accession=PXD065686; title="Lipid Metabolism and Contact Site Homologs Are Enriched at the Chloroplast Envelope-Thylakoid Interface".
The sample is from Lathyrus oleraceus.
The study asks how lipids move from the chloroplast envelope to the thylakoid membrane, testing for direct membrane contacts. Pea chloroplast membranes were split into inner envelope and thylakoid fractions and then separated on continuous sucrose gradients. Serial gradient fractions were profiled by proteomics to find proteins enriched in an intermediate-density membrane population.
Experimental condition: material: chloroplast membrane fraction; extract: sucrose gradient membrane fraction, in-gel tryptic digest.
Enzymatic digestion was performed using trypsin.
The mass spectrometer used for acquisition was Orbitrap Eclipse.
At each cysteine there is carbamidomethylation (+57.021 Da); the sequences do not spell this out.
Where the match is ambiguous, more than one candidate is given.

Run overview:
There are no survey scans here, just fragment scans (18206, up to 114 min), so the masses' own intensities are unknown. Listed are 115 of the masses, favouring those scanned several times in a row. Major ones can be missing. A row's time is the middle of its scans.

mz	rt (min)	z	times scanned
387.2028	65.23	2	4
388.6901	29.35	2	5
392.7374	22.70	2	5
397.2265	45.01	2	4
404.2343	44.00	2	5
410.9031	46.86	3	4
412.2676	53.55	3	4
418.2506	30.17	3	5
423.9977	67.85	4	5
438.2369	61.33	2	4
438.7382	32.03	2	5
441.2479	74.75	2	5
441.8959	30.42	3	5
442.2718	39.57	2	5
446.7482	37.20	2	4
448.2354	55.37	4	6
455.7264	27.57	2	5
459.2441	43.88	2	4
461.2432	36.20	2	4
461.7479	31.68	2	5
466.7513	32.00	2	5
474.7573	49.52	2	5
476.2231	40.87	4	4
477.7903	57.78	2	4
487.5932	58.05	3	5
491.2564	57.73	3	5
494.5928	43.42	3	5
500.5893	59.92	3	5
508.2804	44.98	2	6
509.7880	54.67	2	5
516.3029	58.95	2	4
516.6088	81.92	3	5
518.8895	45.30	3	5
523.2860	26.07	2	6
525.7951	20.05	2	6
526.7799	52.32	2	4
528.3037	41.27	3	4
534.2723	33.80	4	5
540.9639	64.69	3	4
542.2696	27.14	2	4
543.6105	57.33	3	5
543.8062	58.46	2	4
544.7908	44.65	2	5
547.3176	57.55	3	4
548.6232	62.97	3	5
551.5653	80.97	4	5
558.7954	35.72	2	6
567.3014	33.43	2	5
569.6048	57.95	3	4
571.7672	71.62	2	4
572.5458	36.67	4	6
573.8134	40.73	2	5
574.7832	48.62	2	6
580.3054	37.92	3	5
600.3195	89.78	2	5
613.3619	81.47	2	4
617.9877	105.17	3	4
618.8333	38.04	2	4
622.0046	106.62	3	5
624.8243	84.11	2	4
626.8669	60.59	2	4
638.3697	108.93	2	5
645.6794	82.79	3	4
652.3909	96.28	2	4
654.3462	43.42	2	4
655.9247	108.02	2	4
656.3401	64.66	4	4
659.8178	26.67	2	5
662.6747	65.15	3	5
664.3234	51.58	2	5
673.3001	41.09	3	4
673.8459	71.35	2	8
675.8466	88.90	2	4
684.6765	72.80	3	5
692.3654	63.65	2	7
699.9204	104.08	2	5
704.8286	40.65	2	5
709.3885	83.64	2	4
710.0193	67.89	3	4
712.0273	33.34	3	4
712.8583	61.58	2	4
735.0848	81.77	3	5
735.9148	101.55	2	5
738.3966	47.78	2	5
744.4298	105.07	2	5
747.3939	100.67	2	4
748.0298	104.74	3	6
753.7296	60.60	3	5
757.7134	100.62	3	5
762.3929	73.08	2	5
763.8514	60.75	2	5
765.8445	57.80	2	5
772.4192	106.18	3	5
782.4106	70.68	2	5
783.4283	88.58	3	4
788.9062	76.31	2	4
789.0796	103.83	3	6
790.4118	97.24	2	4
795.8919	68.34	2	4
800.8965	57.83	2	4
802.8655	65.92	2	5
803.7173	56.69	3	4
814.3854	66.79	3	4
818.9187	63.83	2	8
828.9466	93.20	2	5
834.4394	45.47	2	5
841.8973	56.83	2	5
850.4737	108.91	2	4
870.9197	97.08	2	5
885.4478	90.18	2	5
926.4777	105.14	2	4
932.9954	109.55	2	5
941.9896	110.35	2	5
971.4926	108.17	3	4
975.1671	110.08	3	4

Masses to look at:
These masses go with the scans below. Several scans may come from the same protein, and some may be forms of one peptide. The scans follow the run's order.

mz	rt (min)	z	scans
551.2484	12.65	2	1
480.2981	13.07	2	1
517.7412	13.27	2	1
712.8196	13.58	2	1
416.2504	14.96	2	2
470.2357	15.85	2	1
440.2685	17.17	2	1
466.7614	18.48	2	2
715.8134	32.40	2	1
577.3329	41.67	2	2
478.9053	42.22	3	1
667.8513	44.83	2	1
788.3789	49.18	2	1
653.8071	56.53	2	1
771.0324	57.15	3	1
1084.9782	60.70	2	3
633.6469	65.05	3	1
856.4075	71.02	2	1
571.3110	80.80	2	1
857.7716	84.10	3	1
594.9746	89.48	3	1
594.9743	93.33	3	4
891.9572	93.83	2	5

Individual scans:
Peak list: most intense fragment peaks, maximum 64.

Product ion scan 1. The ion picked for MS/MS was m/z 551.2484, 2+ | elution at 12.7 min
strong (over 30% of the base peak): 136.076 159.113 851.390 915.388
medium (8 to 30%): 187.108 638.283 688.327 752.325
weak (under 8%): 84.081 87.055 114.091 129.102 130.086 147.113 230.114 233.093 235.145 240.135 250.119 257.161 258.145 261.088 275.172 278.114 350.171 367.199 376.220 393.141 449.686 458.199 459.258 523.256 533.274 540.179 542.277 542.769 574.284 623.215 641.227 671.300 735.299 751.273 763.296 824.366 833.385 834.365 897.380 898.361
Annotation:
147.113,y1 +K
275.172,y2 +Q
376.220,y3 +T
523.256,y4 +M[+15.9949]
638.283,y5 +D
752.325,y6 +N
915.388,y7 +Y
458.199,y7(2+)
187.108,b2 +SV
350.171,b3 +Y
129.102,y1-H2O
130.086,y1-NH3
257.161,y2-H2O
258.145,y2-NH3
459.258,y4-CH4SO
574.284,y5-CH4SO
688.327,y6-CH4SO
735.299,y6-NH3
851.390,y7-CH4SO
897.380,y7-H2O
898.361,y7-NH3
449.686,y7-NH3(2+)
159.113,a2
230.114,int. TQ
250.119,int. YN-CO
278.114,int. YN
393.141,int. YND
540.179,int. YNDM[+15.9949]
84.081,immonium K-NH3
87.055,immonium N
136.076,immonium Y
ID: SVYNDM[+15.9949]TQK [99%]
Source protein: PROP1-like PPR domain-containing protein (KIW84_074136, A0A9D4VTC2)

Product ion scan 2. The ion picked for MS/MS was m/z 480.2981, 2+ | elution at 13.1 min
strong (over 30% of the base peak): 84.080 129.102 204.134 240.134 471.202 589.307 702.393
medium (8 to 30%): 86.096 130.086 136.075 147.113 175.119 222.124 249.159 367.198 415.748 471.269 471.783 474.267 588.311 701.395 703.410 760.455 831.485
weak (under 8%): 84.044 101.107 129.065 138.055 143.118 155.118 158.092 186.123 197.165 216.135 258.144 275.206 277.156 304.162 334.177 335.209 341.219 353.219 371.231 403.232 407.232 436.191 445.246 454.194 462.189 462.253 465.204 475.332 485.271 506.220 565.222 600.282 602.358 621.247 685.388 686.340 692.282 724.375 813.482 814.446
Annotation:
147.113,y1 +K
275.206,y2 +K
760.455,y7
831.485,y8 +A
485.271,b5
685.388,b7 +LS
813.482,b8 +K
129.102,y1-H2O
130.086,y1-NH3
240.134,b3-NH3
353.219,b4-NH3
101.107,a1
471.783,precursor-NH3(2+)
84.080,immonium K-NH3
86.096,immonium L/I
ID: KAGIDLSKK [98%]
Source protein: Large ribosomal subunit protein bL28c (KIW84_063292, A0A9D4W7A5)
Probably co-isolated: EKINAVER, 2+, precursor 479.77. Ions: y1 175.119, b2 258.144, y2 304.162, b3 371.231, y3 403.232, y4 474.267, y5 588.311, y6 701.395

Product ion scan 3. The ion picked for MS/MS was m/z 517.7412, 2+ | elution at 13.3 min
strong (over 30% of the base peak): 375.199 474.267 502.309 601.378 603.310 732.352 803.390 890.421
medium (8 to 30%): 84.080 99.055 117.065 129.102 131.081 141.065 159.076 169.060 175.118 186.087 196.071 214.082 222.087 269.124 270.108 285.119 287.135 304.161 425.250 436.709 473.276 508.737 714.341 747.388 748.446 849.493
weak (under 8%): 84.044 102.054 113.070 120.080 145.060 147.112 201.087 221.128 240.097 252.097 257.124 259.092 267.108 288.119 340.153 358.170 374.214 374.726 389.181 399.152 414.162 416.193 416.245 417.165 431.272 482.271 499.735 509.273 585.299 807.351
Annotation:
175.118,y1 +R
304.161,y2 +E
375.199,y3 +A
474.267,y4 +V
603.310,y5 +E
732.352,y6 +E
803.390,y7 +A
890.421,y8 +S
145.060,b2 +GS
287.135,y2-NH3
358.170,y3-NH3
585.299,y5-H2O
714.341,y6-H2O
436.709,y8-H2O(2+)
214.082,b3-H2O
285.119,b4-H2O
414.162,b5-H2O
117.065,a2
508.737,precursor-H2O(2+)
131.081,int. SA-CO
141.065,int. SA-H2O
159.076,int. SA
201.087,int. AE
259.092,int. EE
270.108,int. SAE-H2O
288.119,int. SAE
84.044,immonium E-H2O
102.054,immonium E
ID: GSSAEEVAER [99%]
Source protein: ATP phosphoribosyltransferase (KIW84_015875, A0A9D5H1A3)

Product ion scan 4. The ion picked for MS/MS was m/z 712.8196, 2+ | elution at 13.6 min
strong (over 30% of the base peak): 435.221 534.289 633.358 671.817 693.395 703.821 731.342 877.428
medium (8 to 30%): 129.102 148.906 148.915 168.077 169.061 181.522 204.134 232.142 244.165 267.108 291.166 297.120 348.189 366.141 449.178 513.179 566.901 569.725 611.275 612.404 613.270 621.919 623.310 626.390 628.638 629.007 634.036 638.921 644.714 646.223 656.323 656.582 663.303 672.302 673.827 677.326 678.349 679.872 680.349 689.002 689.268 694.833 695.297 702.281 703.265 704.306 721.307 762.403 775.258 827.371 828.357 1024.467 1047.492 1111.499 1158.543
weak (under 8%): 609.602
Annotation:
204.134,y2 +GK
291.166,y3 +S
348.189,y4 +G
435.221,y5 +S
534.289,y6 +V
633.358,y7 +V
762.403,y8 +E
877.428,y9 +D
1024.467,y10 +M[+15.9949]
1111.499,y11 +S
129.102,y1-H2O
1047.492,y11-CH4SO
611.275,y12-H2O(2+)
168.077,b2-H2O
169.061,b2-NH3
297.120,b3-NH3
646.223,b6-NH3
775.258,b7-NH3
703.821,precursor-H2O(2+)
704.306,precursor-NH3(2+)
ID: QGQSM[+15.9949]DEVVSGSGK [99%]
Source protein: Uncharacterized protein (KIW84_070706, A0A9D4ZUT4)

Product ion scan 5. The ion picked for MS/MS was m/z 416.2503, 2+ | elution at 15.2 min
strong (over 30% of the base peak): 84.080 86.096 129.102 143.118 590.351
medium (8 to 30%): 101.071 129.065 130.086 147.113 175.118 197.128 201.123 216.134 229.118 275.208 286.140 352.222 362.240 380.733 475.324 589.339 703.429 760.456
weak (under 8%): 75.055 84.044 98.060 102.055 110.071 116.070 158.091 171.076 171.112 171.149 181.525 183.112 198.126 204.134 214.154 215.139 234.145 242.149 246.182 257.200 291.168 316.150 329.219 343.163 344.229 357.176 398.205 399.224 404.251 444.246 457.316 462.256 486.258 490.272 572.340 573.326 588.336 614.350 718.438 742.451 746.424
Against scan 2, this peptide measures about 128.10 Da lighter. Recurring here: scan 2's y1, y2 and y7. Shifted by that mass: that scan's b5 to 357.176 (b4 here).
Annotation:
147.113,y1 +K
275.208,y2 +K
362.240,y3 +S
475.324,y4 +L
590.351,y5 +D
703.429,y6 +I
352.222,y6(2+)
760.456,y7 +G
380.733,y7(2+)
129.065,b2 +AG
242.149,b3 +I
357.176,b4 +D
129.102,y1-H2O
130.086,y1-NH3
344.229,y3-H2O
457.316,y4-H2O
572.340,y5-H2O
573.326,y5-NH3
742.451,y7-H2O
101.071,a2
214.154,a3
143.118,int. GI-CO
171.112,int. GI
183.112,int. LS-H2O
201.123,int. LS
216.134,int. SK
229.118,int. ID
286.140,int. GID
316.150,int. DLS
329.219,int. LSK
399.224,int. GIDL
444.246,int. DLSK
84.080,immonium K-NH3
86.096,immonium L/I
ID: AGIDLSKK [99%]
Source protein: Large ribosomal subunit protein bL28c (KIW84_063292, A0A9D4W7A5)

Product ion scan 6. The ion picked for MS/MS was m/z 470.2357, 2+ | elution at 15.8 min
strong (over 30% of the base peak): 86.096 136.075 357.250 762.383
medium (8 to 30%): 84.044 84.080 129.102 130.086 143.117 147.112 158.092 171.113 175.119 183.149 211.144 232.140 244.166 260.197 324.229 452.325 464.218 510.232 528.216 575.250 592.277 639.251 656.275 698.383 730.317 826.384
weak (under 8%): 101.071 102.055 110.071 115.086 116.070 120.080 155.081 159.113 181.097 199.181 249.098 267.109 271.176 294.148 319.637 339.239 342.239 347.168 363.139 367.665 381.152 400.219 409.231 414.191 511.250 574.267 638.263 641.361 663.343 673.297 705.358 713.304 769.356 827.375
Annotation:
147.112,y1 +K
294.148,y2 +M[+15.9949]
528.216,y4 +SM[+15.9949]
656.275,y5 +Q
769.356,y6 +I
826.384,y7 +G
171.113,b2 +IG
129.102,y1-H2O
130.086,y1-NH3
464.218,y4-CH4SO
592.277,y5-CH4SO
638.263,y5-H2O
639.251,y5-NH3
319.637,y5-H2O(2+)
705.358,y6-CH4SO
762.383,y7-CH4SO
143.117,a2
84.044,immonium Q-NH3
84.080,immonium K-NH3
86.096,immonium L/I
101.071,immonium Q
ID: IGIQSM[+15.9949]M[+15.9949]K [99%]
Source protein: NAD(P)-binding domain-containing protein (KIW84_045781, A0A9D5AXM8)

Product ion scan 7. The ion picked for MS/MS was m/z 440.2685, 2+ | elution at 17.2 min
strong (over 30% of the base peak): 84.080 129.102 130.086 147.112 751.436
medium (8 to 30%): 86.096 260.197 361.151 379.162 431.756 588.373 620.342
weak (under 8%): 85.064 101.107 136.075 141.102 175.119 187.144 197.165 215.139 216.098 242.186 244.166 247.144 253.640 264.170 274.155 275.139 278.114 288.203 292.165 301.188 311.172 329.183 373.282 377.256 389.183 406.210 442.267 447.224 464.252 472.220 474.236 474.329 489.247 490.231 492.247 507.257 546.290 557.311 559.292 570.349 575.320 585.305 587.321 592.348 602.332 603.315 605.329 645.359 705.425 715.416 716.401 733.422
Annotation:
147.112,y1 +K
260.197,y2 +L
373.282,y3 +L
474.329,y4 +T
588.373,y5 +N
751.436,y6 +Y
292.165,b2 +KY
406.210,b3 +N
507.257,b4 +T
620.342,b5 +L
733.422,b6 +L
129.102,y1-H2O
130.086,y1-NH3
242.186,y2-H2O
274.155,b2-H2O
275.139,b2-NH3
389.183,b3-NH3
489.247,b4-H2O
490.231,b4-NH3
602.332,b5-H2O
603.315,b5-NH3
715.416,b6-H2O
716.401,b6-NH3
101.107,a1
264.170,a2
592.348,a5
431.756,precursor-NH3(2+)
187.144,int. TL-CO
215.139,int. TL
216.098,int. NT
278.114,int. YN
311.172,int. NTL-H2O
329.183,int. NTL
361.151,int. YNT-H2O
379.162,int. YNT
442.267,int. NTLL
492.247,int. YNTL
84.080,immonium K-NH3
86.096,immonium L/I
136.075,immonium Y
ID: KYNTLLK [99%]
Source protein: PROP1-like PPR domain-containing protein (KIW84_074136, A0A9D4VTC2)

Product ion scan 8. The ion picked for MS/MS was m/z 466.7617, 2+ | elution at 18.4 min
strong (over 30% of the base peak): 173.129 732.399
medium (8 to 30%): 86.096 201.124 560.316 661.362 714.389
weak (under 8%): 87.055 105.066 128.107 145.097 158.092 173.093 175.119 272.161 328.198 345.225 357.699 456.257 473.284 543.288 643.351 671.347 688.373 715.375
Annotation:
175.119,y1 +R
345.225,y3 +GL
473.284,y4 +Q
560.316,y5 +S
661.362,y6 +T
732.399,y7 +A
201.124,b2 +SI
272.161,b3 +A
158.092,y1-NH3
328.198,y3-NH3
456.257,y4-NH3
543.288,y5-NH3
643.351,y6-H2O
714.389,y7-H2O
715.375,y7-NH3
357.699,y7-H2O(2+)
173.129,a2
145.097,int. AT-CO
173.093,int. AT
86.096,immonium L/I
ID: SIATSQGLR [99%]
Source protein: Mitochondrial adenine nucleotide transporter BTL3 (KIW84_054018, A0A9D4WUH5)

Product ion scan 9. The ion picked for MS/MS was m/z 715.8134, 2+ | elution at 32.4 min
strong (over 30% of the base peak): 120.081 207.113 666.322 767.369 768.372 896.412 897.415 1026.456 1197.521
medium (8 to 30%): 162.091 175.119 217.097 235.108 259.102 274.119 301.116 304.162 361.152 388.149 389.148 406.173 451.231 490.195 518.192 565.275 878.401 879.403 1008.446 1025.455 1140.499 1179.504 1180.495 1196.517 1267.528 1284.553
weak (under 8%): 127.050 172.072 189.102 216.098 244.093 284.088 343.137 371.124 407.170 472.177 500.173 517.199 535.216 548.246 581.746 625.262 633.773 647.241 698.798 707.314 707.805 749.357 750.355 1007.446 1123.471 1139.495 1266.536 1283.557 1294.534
Annotation:
175.119,y1 +R
304.162,y2 +E
451.231,y3 +F
565.275,y4 +N
666.322,y5 +T
767.369,y6 +T
896.412,y7 +E
1025.455,y8 +E
1139.495,y9 +N
1196.517,y10 +G
1283.557,y11 +S
235.108,b2 +FS
406.173,b4 +GN
535.216,b5 +E
548.246,y4-NH3
749.357,y6-H2O
878.401,y7-H2O
1007.446,y8-H2O
1266.536,y11-NH3
633.773,y11-NH3(2+)
217.097,b2-H2O
274.119,b3-H2O
389.148,b4-NH3
518.192,b5-NH3
207.113,a2
172.072,int. GN
216.098,int. TN
244.093,int. NE
259.102,int. SGN
301.116,int. GNE
388.149,int. SGNE
120.081,immonium F
ID: FSGNEETTNFER [99%]
Source protein: Mitochondrial adenine nucleotide transporter BTL3 (KIW84_054018, A0A9D4WUH5)

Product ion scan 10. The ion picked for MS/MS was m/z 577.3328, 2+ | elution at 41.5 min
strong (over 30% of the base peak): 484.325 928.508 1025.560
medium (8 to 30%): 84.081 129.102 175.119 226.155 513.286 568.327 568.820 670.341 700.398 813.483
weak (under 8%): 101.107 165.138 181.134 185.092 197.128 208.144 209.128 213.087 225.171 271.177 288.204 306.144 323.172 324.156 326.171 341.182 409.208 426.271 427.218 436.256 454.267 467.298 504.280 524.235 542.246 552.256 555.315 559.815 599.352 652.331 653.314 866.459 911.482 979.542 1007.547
Annotation:
175.119,y1 +R
288.204,y2 +L
484.325,y4 +PV
599.352,y5 +D
700.398,y6 +T
813.483,y7 +L
928.508,y8 +D
1025.560,y9 +P
513.286,y9(2+)
226.155,b2 +KP
341.182,b3 +D
454.267,b4 +L
555.315,b5 +T
670.341,b6 +D
866.459,b8 +PV
979.542,b9 +L
271.177,y2-NH3
467.298,y4-NH3
911.482,y8-NH3
1007.547,y9-H2O
504.280,y9-H2O(2+)
208.144,b2-H2O
209.128,b2-NH3
323.172,b3-H2O
324.156,b3-NH3
436.256,b4-H2O
652.331,b6-H2O
653.314,b6-NH3
101.107,a1
426.271,a4
568.327,precursor-H2O(2+)
568.820,precursor-NH3(2+)
185.092,int. PD-CO
197.128,int. PV
213.087,int. PD
326.171,int. PDL
427.218,int. PDLT
542.246,int. PDLTD
84.081,immonium K-NH3
ID: KPDLTDPVLR [99%]
Source protein: Cytochrome b6-f complex subunit 4 (petD, P06527)

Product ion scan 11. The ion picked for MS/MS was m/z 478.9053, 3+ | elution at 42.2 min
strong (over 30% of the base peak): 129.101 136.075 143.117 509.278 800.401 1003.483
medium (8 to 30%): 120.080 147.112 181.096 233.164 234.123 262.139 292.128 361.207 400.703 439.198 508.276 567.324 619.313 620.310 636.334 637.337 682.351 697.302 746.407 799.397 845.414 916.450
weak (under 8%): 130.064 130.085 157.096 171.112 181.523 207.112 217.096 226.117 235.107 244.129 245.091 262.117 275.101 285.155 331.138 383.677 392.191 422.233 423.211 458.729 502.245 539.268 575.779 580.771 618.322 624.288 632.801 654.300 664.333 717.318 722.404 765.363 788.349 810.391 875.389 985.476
Annotation:
147.112,y1 +K
567.324,y4 +TYR
682.351,y5 +D
845.414,y6 +Y
423.211,y6(2+)
916.450,y7 +A
458.729,y7(2+)
1003.483,y8 +S
502.245,y8(2+)
575.779,y9(2+) +F
632.801,y10(2+) +N
171.112,b2 +AV
285.155,b3 +N
129.101,y1-H2O
130.085,y1-NH3
664.333,y5-H2O
985.476,y8-H2O
624.288,y10-NH3(2+)
143.117,a2
120.080,immonium F
136.075,immonium Y
ID: AVNFSAYDTYRK [99%]
Source protein: Mitochondrial adenine nucleotide transporter BTL3 (KIW84_054018, A0A9D4WUH5)
Probably co-isolated: GVYQFVDK, 2+, precursor 478.25. Ions: b2 157.096, y2 262.139, y3 361.207, y4 508.276, y5 636.334, y6 799.397

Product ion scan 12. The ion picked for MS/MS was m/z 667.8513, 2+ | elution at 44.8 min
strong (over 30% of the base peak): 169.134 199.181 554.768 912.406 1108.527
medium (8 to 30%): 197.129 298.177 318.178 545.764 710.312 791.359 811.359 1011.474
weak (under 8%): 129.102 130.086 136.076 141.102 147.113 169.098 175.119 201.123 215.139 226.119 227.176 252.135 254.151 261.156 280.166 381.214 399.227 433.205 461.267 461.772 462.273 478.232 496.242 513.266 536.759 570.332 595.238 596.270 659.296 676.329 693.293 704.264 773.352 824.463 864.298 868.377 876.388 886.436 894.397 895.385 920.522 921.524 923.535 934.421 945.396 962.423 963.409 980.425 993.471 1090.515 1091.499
Annotation:
147.113,y1 +K
261.156,y2 +N
318.178,y3 +G
433.205,y4 +D
596.270,y5 +Y
710.312,y6 +N
811.359,y7 +T
912.406,y8 +T
1011.474,y9 +V
1108.527,y10 +P
554.768,y10(2+)
227.176,b2 +LI
129.102,y1-H2O
130.086,y1-NH3
894.397,y8-H2O
895.385,y8-NH3
993.471,y9-H2O
1090.515,y10-H2O
1091.499,y10-NH3
545.764,y10-H2O(2+)
199.181,a2
169.134,int. PV-CO
197.129,int. PV
201.123,int. VT
280.166,int. PVT-H2O
298.177,int. PVT
399.227,int. PVTT
513.266,int. PVTTN
676.329,int. PVTTNY
136.076,immonium Y
ID: LIPVTTNYDGNK [99%]
Source protein: Thylakoid membrane protein TERC, chloroplastic (KIW84_061880, A0A9D4W3N4)

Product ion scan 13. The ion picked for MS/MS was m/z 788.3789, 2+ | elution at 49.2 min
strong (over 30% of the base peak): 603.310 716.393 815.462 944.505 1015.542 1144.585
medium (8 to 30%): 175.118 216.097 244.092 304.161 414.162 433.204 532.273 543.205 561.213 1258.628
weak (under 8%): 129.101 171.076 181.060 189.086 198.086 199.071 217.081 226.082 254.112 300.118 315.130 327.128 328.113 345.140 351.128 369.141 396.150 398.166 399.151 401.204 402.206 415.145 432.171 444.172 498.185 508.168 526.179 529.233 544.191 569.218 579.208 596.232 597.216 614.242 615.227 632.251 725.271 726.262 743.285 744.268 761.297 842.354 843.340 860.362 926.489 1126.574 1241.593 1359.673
Annotation:
175.118,y1 +R
304.161,y2 +E
433.204,y3 +E
532.273,y4 +V
603.310,y5 +A
716.393,y6 +I
815.462,y7 +V
944.505,y8 +E
1015.542,y9 +A
1144.585,y10 +E
1258.628,y11 +N
1359.673,y12 +T
217.081,b2 +ES
432.171,b4 +TN
561.213,b5 +E
632.251,b6 +A
761.297,b7 +E
860.362,b8 +V
926.489,y8-H2O
1126.574,y10-H2O
1241.593,y11-NH3
199.071,b2-H2O
300.118,b3-H2O
414.162,b4-H2O
415.145,b4-NH3
543.205,b5-H2O
544.191,b5-NH3
614.242,b6-H2O
615.227,b6-NH3
743.285,b7-H2O
744.268,b7-NH3
842.354,b8-H2O
843.340,b8-NH3
189.086,a2
198.086,int. TN-H2O
216.097,int. TN
226.082,int. NE-H2O
244.092,int. NE
315.130,int. NEA
327.128,int. TNE-H2O
345.140,int. TNE
444.172,int. NEAE
ID: ESTNEAEVIAVEER [99%]
Source protein: PsbP domain-containing protein 2 (KIW84_051923, A0A9D5ABA6)

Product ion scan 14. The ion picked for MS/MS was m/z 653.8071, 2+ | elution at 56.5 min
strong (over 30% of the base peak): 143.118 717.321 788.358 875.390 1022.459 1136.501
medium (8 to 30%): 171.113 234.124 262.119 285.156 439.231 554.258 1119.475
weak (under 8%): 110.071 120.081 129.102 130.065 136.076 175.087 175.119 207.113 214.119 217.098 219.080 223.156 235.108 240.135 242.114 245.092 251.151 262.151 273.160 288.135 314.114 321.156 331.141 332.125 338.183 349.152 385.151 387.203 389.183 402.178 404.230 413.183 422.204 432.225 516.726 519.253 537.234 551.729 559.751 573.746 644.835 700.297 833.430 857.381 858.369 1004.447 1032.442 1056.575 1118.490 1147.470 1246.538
Against scan 11, this peptide measures about 128.09 Da lighter. Recurring here: scan 11's b2 and b3. Shifted by that mass: scan 11's y4 to 439.231 (y3 here), y5 to 554.258 (y4 here), y6 to 717.321 (y5 here), y7 to 788.358 (y6 here), y8 to 875.390 (y7 here).
Annotation:
175.119,y1 +R
338.183,y2 +Y
439.231,y3 +T
554.258,y4 +D
717.321,y5 +Y
788.358,y6 +A
875.390,y7 +S
1022.459,y8 +F
1136.501,y9 +N
171.113,b2 +AV
285.156,b3 +N
432.225,b4 +F
519.253,b5 +S
321.156,y2-NH3
422.204,y3-NH3
537.234,y4-NH3
700.297,y5-NH3
857.381,y7-H2O
858.369,y7-NH3
1004.447,y8-H2O
1118.490,y9-H2O
1119.475,y9-NH3
559.751,y9-H2O(2+)
143.118,a2
404.230,a4
207.113,int. FS-CO
214.119,int. VN
217.098,int. FS-H2O
234.124,int. NF-CO
235.108,int. FS
262.119,int. NF
331.141,int. NFS-H2O
349.152,int. NFS
120.081,immonium F
136.076,immonium Y
ID: AVNFSAYDTYR [99%]
Source protein: Mitochondrial adenine nucleotide transporter BTL3 (KIW84_054018, A0A9D4WUH5)

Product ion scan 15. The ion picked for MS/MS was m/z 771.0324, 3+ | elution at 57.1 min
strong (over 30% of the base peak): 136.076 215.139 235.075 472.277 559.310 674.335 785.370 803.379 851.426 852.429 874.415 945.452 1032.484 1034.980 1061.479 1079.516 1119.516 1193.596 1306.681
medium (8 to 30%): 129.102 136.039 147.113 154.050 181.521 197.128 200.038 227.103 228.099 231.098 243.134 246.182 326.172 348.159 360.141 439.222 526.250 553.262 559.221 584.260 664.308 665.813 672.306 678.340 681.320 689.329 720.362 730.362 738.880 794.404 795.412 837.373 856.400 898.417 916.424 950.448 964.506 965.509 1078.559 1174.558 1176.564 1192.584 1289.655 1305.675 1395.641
Annotation: nothing assigned
ID: none found
Several fragments fit a peptide of similar m/z: SM[+15.9949]LNNLGLQNYEK, 2+, precursor 770.38. Ions: y1 147.113, b2 235.075, b3 348.159, y3 439.222, y4 553.262, y5 681.320, b6 689.329, y6 794.404, y7 851.426, y8 964.506, y9 1078.559, y11 1305.675

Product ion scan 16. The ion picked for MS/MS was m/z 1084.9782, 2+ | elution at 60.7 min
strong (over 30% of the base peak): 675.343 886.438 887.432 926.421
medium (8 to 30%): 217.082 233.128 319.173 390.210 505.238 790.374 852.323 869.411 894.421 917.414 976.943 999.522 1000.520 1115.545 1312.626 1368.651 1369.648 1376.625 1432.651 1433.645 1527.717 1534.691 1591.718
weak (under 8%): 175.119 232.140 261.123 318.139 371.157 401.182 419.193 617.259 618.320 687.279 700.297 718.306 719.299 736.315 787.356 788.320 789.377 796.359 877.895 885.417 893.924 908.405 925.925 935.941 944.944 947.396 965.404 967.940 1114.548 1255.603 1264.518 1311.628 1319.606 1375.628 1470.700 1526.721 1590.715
Annotation: nothing assigned
ID: no reliable match
Several fragments fit a peptide of similar m/z: TDTPYGTGGGM[+15.9949]DLPNGLDASGR, 2+, precursor 1084.48. Ions: y1 175.119, b2 217.082, y2 232.140, y3 319.173, y4 390.210, y5 505.238, y6 618.320, y7 675.343, b7 736.315, y9 886.438, y10 999.522, y11 1114.548, y14 1375.628, y15 1432.651, y17 1590.715

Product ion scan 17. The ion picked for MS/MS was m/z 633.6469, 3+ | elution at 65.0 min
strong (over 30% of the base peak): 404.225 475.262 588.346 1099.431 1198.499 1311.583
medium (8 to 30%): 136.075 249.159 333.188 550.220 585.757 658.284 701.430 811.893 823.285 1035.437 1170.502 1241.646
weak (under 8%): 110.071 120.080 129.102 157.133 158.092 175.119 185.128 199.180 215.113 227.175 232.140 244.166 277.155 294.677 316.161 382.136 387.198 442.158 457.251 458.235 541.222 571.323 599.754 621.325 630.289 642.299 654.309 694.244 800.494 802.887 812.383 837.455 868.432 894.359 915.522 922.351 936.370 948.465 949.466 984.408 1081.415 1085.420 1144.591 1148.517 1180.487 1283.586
Annotation:
175.119,y1 +R
232.140,y2 +G
333.188,y3 +T
404.225,y4 +A
475.262,y5 +A
588.346,y6 +L
294.677,y6(2+)
701.430,y7 +I
800.494,y8 +V
915.522,y9 +D
1144.591,y12 +GGD
1241.646,y13 +P
621.325,y13(2+)
811.893,y16(2+) +EDH
868.432,y17(2+) +L
277.155,b2 +YL
658.284,b5 +EDH
984.408,b9
1099.431,b10 +D
550.220,b10(2+)
1198.499,b11 +V
599.754,b11(2+)
1311.583,b12 +I
158.092,y1-NH3
215.113,y2-NH3
316.161,y3-NH3
387.198,y4-NH3
457.251,y5-H2O
458.235,y5-NH3
571.323,y6-NH3
802.887,y16-H2O(2+)
1081.415,b10-H2O
1180.487,b11-H2O
249.159,a2
630.289,a5
1170.502,a11
1283.586,a12
157.133,int. LA-CO
185.128,int. LA
199.180,int. IL-CO
227.175,int. IL
382.136,int. EDH
442.158,int. PGGDD
541.222,int. PGGDDV
110.071,immonium H
136.075,immonium Y
ID: YLEDHPGGDDVILAATGR [99%]
Source protein: Cytochrome b5 heme-binding domain-containing protein (KIW84_023866, A0A9D5B8L1)

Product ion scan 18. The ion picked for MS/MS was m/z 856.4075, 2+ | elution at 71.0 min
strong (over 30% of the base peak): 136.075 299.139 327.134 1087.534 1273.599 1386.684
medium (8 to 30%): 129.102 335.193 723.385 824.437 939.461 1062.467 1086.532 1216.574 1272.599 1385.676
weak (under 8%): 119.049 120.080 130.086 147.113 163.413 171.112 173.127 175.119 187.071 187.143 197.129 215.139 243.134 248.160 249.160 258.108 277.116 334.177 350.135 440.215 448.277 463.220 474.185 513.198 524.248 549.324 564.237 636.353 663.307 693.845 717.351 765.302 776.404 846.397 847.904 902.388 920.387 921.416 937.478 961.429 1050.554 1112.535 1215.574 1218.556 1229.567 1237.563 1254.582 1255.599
Annotation:
147.113,y1 +K
248.160,y2 +T
335.193,y3 +S
448.277,y4 +I
549.324,y5 +T
636.353,y6 +S
723.385,y7 +S
824.437,y8 +T
939.461,y9 +D
1086.532,y10 +F
1215.574,y11 +E
1272.599,y12 +G
1385.676,y13 +I
327.134,b2 +YY
440.215,b3 +I
129.102,y1-H2O
130.086,y1-NH3
1254.582,y12-H2O
299.139,a2
171.112,int. IG
187.071,int. GE
187.143,int. TI-CO
197.129,int. TI-H2O
215.139,int. TI
277.116,int. EF
334.177,int. YIG
463.220,int. YIGE
120.080,immonium F
136.075,immonium Y
ID: YYIGEFDTSSTISTK [99%]
Source protein: Cytochrome b5 heme-binding domain-containing protein (KIW84_023866, A0A9D5B8L1)

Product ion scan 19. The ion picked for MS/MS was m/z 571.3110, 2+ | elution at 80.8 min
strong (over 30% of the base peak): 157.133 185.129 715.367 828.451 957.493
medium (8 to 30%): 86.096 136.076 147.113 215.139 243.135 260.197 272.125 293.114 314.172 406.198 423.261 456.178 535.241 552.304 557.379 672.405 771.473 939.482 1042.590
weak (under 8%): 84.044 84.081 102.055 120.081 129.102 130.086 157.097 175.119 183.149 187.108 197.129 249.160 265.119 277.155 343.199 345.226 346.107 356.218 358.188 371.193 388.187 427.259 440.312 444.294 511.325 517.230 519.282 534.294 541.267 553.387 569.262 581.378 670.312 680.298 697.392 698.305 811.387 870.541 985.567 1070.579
Annotation:
147.113,y1 +K
260.197,y2 +L
423.261,y3 +Y
552.304,y4 +E
715.367,y5 +Y
358.188,y5(2+)
828.451,y6 +L
957.493,y7 +E
1070.579,y8 +L
185.129,b2 +AL
314.172,b3 +E
427.259,b4 +L
129.102,y1-H2O
130.086,y1-NH3
534.294,y4-H2O
939.482,y7-H2O
157.133,a2
215.139,int. LE-CO
243.135,int. LE
249.160,int. LY-CO
265.119,int. YE-CO
277.155,int. LY
293.114,int. YE
356.218,int. LEL
388.187,int. ELY-H2O
406.198,int. ELY
456.178,int. YEY
519.282,int. LELY
535.241,int. ELYE
569.262,int. LYEY
84.044,immonium E-H2O
84.081,immonium K-NH3
86.096,immonium L/I
102.055,immonium E
136.076,immonium Y
ID: ALELYEYLK [99%]
Source protein: PROP1-like PPR domain-containing protein (KIW84_074136, A0A9D4VTC2)
Probably co-isolated: VGDVVDLVGLR, 2+, precursor 571.33. Ions: b2 157.097, y1 175.119, b3 272.125, y3 345.226, b4 371.193, y4 444.294, y5 557.379, y6 672.405, y7 771.473, y8 870.541, y9 985.567, y10 1042.590

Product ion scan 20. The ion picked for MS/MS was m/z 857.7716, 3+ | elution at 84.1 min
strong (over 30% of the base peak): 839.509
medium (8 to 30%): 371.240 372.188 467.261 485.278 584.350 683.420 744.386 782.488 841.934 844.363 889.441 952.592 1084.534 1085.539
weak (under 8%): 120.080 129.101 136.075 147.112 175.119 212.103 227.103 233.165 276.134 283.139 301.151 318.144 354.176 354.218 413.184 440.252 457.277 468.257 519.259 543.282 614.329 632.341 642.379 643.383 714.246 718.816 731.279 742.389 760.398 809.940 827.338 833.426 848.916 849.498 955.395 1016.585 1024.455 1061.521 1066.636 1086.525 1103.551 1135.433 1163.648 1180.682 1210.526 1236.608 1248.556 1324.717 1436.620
Annotation:
175.119,y1 +R
371.240,y3 +PV
584.350,y5 +VN
683.420,y6 +V
782.488,y7 +V
839.509,y8 +G
952.592,y9 +I
1066.636,y10 +N
1180.682,y11 +N
841.934,y16(2+)
301.151,b4
372.188,b5 +A
632.341,b7 +LF
760.398,b8 +Q
889.441,b9 +E
468.257,y4-NH3
1163.648,y11-NH3
809.940,y16-CH4SO(2+)
833.426,y16-NH3(2+)
283.139,b4-H2O
354.176,b5-H2O
467.261,b6-H2O
614.329,b7-H2O
742.389,b8-H2O
212.103,int. PN
227.103,int. EP
276.134,int. FQ
120.080,immonium F
ID: AGATALFQEPNM[+15.9949]GSNNIGVVVNPVR [99%]
Source protein: PsbP domain-containing protein 2 (KIW84_051923, A0A9D5ABA6)

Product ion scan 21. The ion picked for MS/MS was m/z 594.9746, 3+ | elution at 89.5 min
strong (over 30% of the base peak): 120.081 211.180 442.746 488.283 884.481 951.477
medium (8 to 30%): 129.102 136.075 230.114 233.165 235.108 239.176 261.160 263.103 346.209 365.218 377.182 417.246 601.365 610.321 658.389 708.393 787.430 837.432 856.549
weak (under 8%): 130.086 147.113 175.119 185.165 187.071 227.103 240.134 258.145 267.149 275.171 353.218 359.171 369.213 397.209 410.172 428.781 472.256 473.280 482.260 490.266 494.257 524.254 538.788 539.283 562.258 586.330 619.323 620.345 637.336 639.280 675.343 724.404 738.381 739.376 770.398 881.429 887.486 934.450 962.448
Annotation:
147.113,y1 +K
275.171,y2 +Q
346.209,y3 +A
417.246,y4 +A
488.283,y5 +A
601.365,y6 +I
658.389,y7 +G
787.430,y8 +E
884.481,y9 +P
442.746,y9(2+)
261.160,b2 +IF
490.266,b4 +TQ
637.336,b5 +F
129.102,y1-H2O
130.086,y1-NH3
258.145,y2-NH3
770.398,y8-NH3
472.256,b4-H2O
619.323,b5-H2O
233.165,a2
187.071,int. EG
227.103,int. PE
230.114,int. TQ
235.108,int. FD-CO
263.103,int. FD
359.171,int. FTQ-H2O
377.182,int. FTQ
397.209,int. PEGI
410.172,int. FFD
524.254,int. FTQF
539.283,int. PEGIAA
120.081,immonium F
ID: IFTQFFDPEGIAAAQK [99%]
Source protein: Uncharacterized protein (KIW84_076220, A0A9D4VXI3)

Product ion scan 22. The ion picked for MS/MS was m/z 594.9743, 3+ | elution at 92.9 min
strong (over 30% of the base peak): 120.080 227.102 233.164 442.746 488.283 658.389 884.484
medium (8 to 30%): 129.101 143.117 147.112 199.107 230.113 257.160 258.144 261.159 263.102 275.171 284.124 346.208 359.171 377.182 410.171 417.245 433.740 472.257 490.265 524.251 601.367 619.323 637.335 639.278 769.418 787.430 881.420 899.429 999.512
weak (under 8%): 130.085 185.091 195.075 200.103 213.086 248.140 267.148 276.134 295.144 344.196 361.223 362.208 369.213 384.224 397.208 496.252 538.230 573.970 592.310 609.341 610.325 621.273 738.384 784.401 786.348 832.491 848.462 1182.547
Same precursor as scan 21, but 3 min later. Shared peaks include that scan's y3, y4, y5, y6, y7, y8, y9 and y9(2+).
Annotation:
147.112,y1 +K
275.171,y2 +Q
346.208,y3 +A
417.245,y4 +A
488.283,y5 +A
601.367,y6 +I
658.389,y7 +G
787.430,y8 +E
884.484,y9 +P
442.746,y9(2+)
999.512,y10 +D
261.159,b2 +IF
362.208,b3 +T
490.265,b4 +Q
637.335,b5 +F
784.401,b6 +F
899.429,b7 +D
1182.547,b10 +PEG
129.101,y1-H2O
130.085,y1-NH3
257.160,y2-H2O
258.144,y2-NH3
769.418,y8-H2O
433.740,y9-H2O(2+)
344.196,b3-H2O
472.257,b4-H2O
619.323,b5-H2O
881.420,b7-H2O
233.164,a2
609.341,a5
185.091,int. DP-CO
199.107,int. PE-CO
200.103,int. AQ
213.086,int. DP
227.102,int. PE
230.113,int. TQ
248.140,int. QF-CO
263.102,int. FD
267.148,int. FF-CO
276.134,int. QF
284.124,int. PEG
295.144,int. FF
359.171,int. FTQ-H2O
377.182,int. FTQ
397.208,int. PEGI
410.171,int. FFD
524.251,int. FTQF
538.230,int. QFFD
120.080,immonium F
ID: IFTQFFDPEGIAAAQK [99%]
Source protein: Uncharacterized protein (KIW84_076220, A0A9D4VXI3)

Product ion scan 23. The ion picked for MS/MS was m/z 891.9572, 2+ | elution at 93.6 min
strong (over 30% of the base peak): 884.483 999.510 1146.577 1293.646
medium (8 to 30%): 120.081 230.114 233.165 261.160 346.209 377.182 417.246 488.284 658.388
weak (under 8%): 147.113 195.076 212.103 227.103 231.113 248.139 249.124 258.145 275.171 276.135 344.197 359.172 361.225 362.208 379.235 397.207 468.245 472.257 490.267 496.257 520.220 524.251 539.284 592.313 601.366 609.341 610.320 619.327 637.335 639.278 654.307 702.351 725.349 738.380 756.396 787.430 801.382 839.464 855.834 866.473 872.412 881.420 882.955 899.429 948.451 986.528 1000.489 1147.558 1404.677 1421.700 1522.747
The same neutral mass as scan 22, at another charge. Recurring here: that scan's y3, y4, y5, y6, y7, y8, y9 and y10.
Annotation:
147.113,y1 +K
275.171,y2 +Q
346.209,y3 +A
417.246,y4 +A
488.284,y5 +A
601.366,y6 +I
658.388,y7 +G
787.430,y8 +E
884.483,y9 +P
999.510,y10 +D
1146.577,y11 +F
1293.646,y12 +F
1421.700,y13 +Q
1522.747,y14 +T
261.160,b2 +IF
362.208,b3 +T
490.267,b4 +Q
637.335,b5 +F
899.429,b7 +FD
258.145,y2-NH3
866.473,y9-H2O
1404.677,y13-NH3
702.351,y13-H2O(2+)
344.197,b3-H2O
472.257,b4-H2O
619.327,b5-H2O
881.420,b7-H2O
233.165,a2
609.341,a5
882.955,precursor-H2O(2+)
212.103,int. TQ-H2O
227.103,int. PE
230.114,int. TQ
231.113,int. FT-H2O
248.139,int. QF-CO
249.124,int. FT
276.135,int. QF
359.172,int. FTQ-H2O
377.182,int. FTQ
397.207,int. PEGI
468.245,int. PEGIA
524.251,int. FTQF
539.284,int. PEGIAA
120.081,immonium F
ID: IFTQFFDPEGIAAAQK [99%]
Source protein: Uncharacterized protein (KIW84_076220, A0A9D4VXI3)

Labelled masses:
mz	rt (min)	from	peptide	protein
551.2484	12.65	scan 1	SVYNDM[+15.9949]TQK	PROP1-like PPR domain-containing protein (A0A9D4VTC2)
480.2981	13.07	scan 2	KAGIDLSKK	Large ribosomal subunit protein bL28c (A0A9D4W7A5)
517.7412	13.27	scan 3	GSSAEEVAER	ATP phosphoribosyltransferase (A0A9D5H1A3)
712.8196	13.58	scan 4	QGQSM[+15.9949]DEVVSGSGK	Uncharacterized protein (A0A9D4ZUT4)
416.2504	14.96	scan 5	AGIDLSKK	Large ribosomal subunit protein bL28c (A0A9D4W7A5)
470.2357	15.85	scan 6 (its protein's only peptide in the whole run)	IGIQSM[+15.9949]M[+15.9949]K	NAD(P)-binding domain-containing protein (A0A9D5AXM8) (rests on one peptide)
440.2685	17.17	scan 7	KYNTLLK	PROP1-like PPR domain-containing protein (A0A9D4VTC2)
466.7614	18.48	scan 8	SIATSQGLR	Mitochondrial adenine nucleotide transporter BTL3 (A0A9D4WUH5)
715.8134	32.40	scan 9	FSGNEETTNFER	Mitochondrial adenine nucleotide transporter BTL3 (A0A9D4WUH5)
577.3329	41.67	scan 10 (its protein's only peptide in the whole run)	KPDLTDPVLR	petD (rests on one peptide)
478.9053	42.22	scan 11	AVNFSAYDTYRK	Mitochondrial adenine nucleotide transporter BTL3 (A0A9D4WUH5)
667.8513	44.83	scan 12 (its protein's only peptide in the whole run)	LIPVTTNYDGNK	Thylakoid membrane protein TERC, chloroplastic (A0A9D4W3N4) (rests on one peptide)
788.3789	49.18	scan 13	ESTNEAEVIAVEER	PsbP domain-containing protein 2 (A0A9D5ABA6)
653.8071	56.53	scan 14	AVNFSAYDTYR	Mitochondrial adenine nucleotide transporter BTL3 (A0A9D4WUH5)
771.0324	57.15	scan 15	no label	-
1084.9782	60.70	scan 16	no label	-
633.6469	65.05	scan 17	YLEDHPGGDDVILAATGR	Cytochrome b5 heme-binding domain-containing protein (A0A9D5B8L1)
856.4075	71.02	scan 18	YYIGEFDTSSTISTK	Cytochrome b5 heme-binding domain-containing protein (A0A9D5B8L1)
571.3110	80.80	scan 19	ALELYEYLK	PROP1-like PPR domain-containing protein (A0A9D4VTC2)
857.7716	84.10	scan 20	AGATALFQEPNM[+15.9949]GSNNIGVVVNPVR	PsbP domain-containing protein 2 (A0A9D5ABA6)
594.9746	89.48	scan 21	IFTQFFDPEGIAAAQK	Uncharacterized protein (A0A9D4VXI3)
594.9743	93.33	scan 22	IFTQFFDPEGIAAAQK	Uncharacterized protein (A0A9D4VXI3)
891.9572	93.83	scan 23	IFTQFFDPEGIAAAQK	Uncharacterized protein (A0A9D4VXI3)

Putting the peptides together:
- Scans 1, 7 and 19: 3 peptides of PROP1-like PPR domain-containing protein (KIW84_074136, A0A9D4VTC2). These scans cover residues 403-409, 662-670 and 730-738 of its 1087 residues.
- Scans 2 and 5: 2 peptides of Large ribosomal subunit protein bL28c (KIW84_063292, A0A9D4W7A5). These scans cover residues 138-146 of its 146 residues.
- Scans 8, 9, 11 and 14: 4 peptides of Mitochondrial adenine nucleotide transporter BTL3 (KIW84_054018, A0A9D4WUH5). These scans cover residues 173-181, 199-210 and 215-226 of its 424 residues.
- Scans 13 and 20: 2 peptides of PsbP domain-containing protein 2 (KIW84_051923, A0A9D5ABA6). These scans cover residues 107-131 and 156-169 of its 239 residues.
- Scans 17 and 18: 2 peptides of Cytochrome b5 heme-binding domain-containing protein (KIW84_023866, A0A9D5B8L1). These scans cover residues 81-98 and 120-134 of its 171 residues.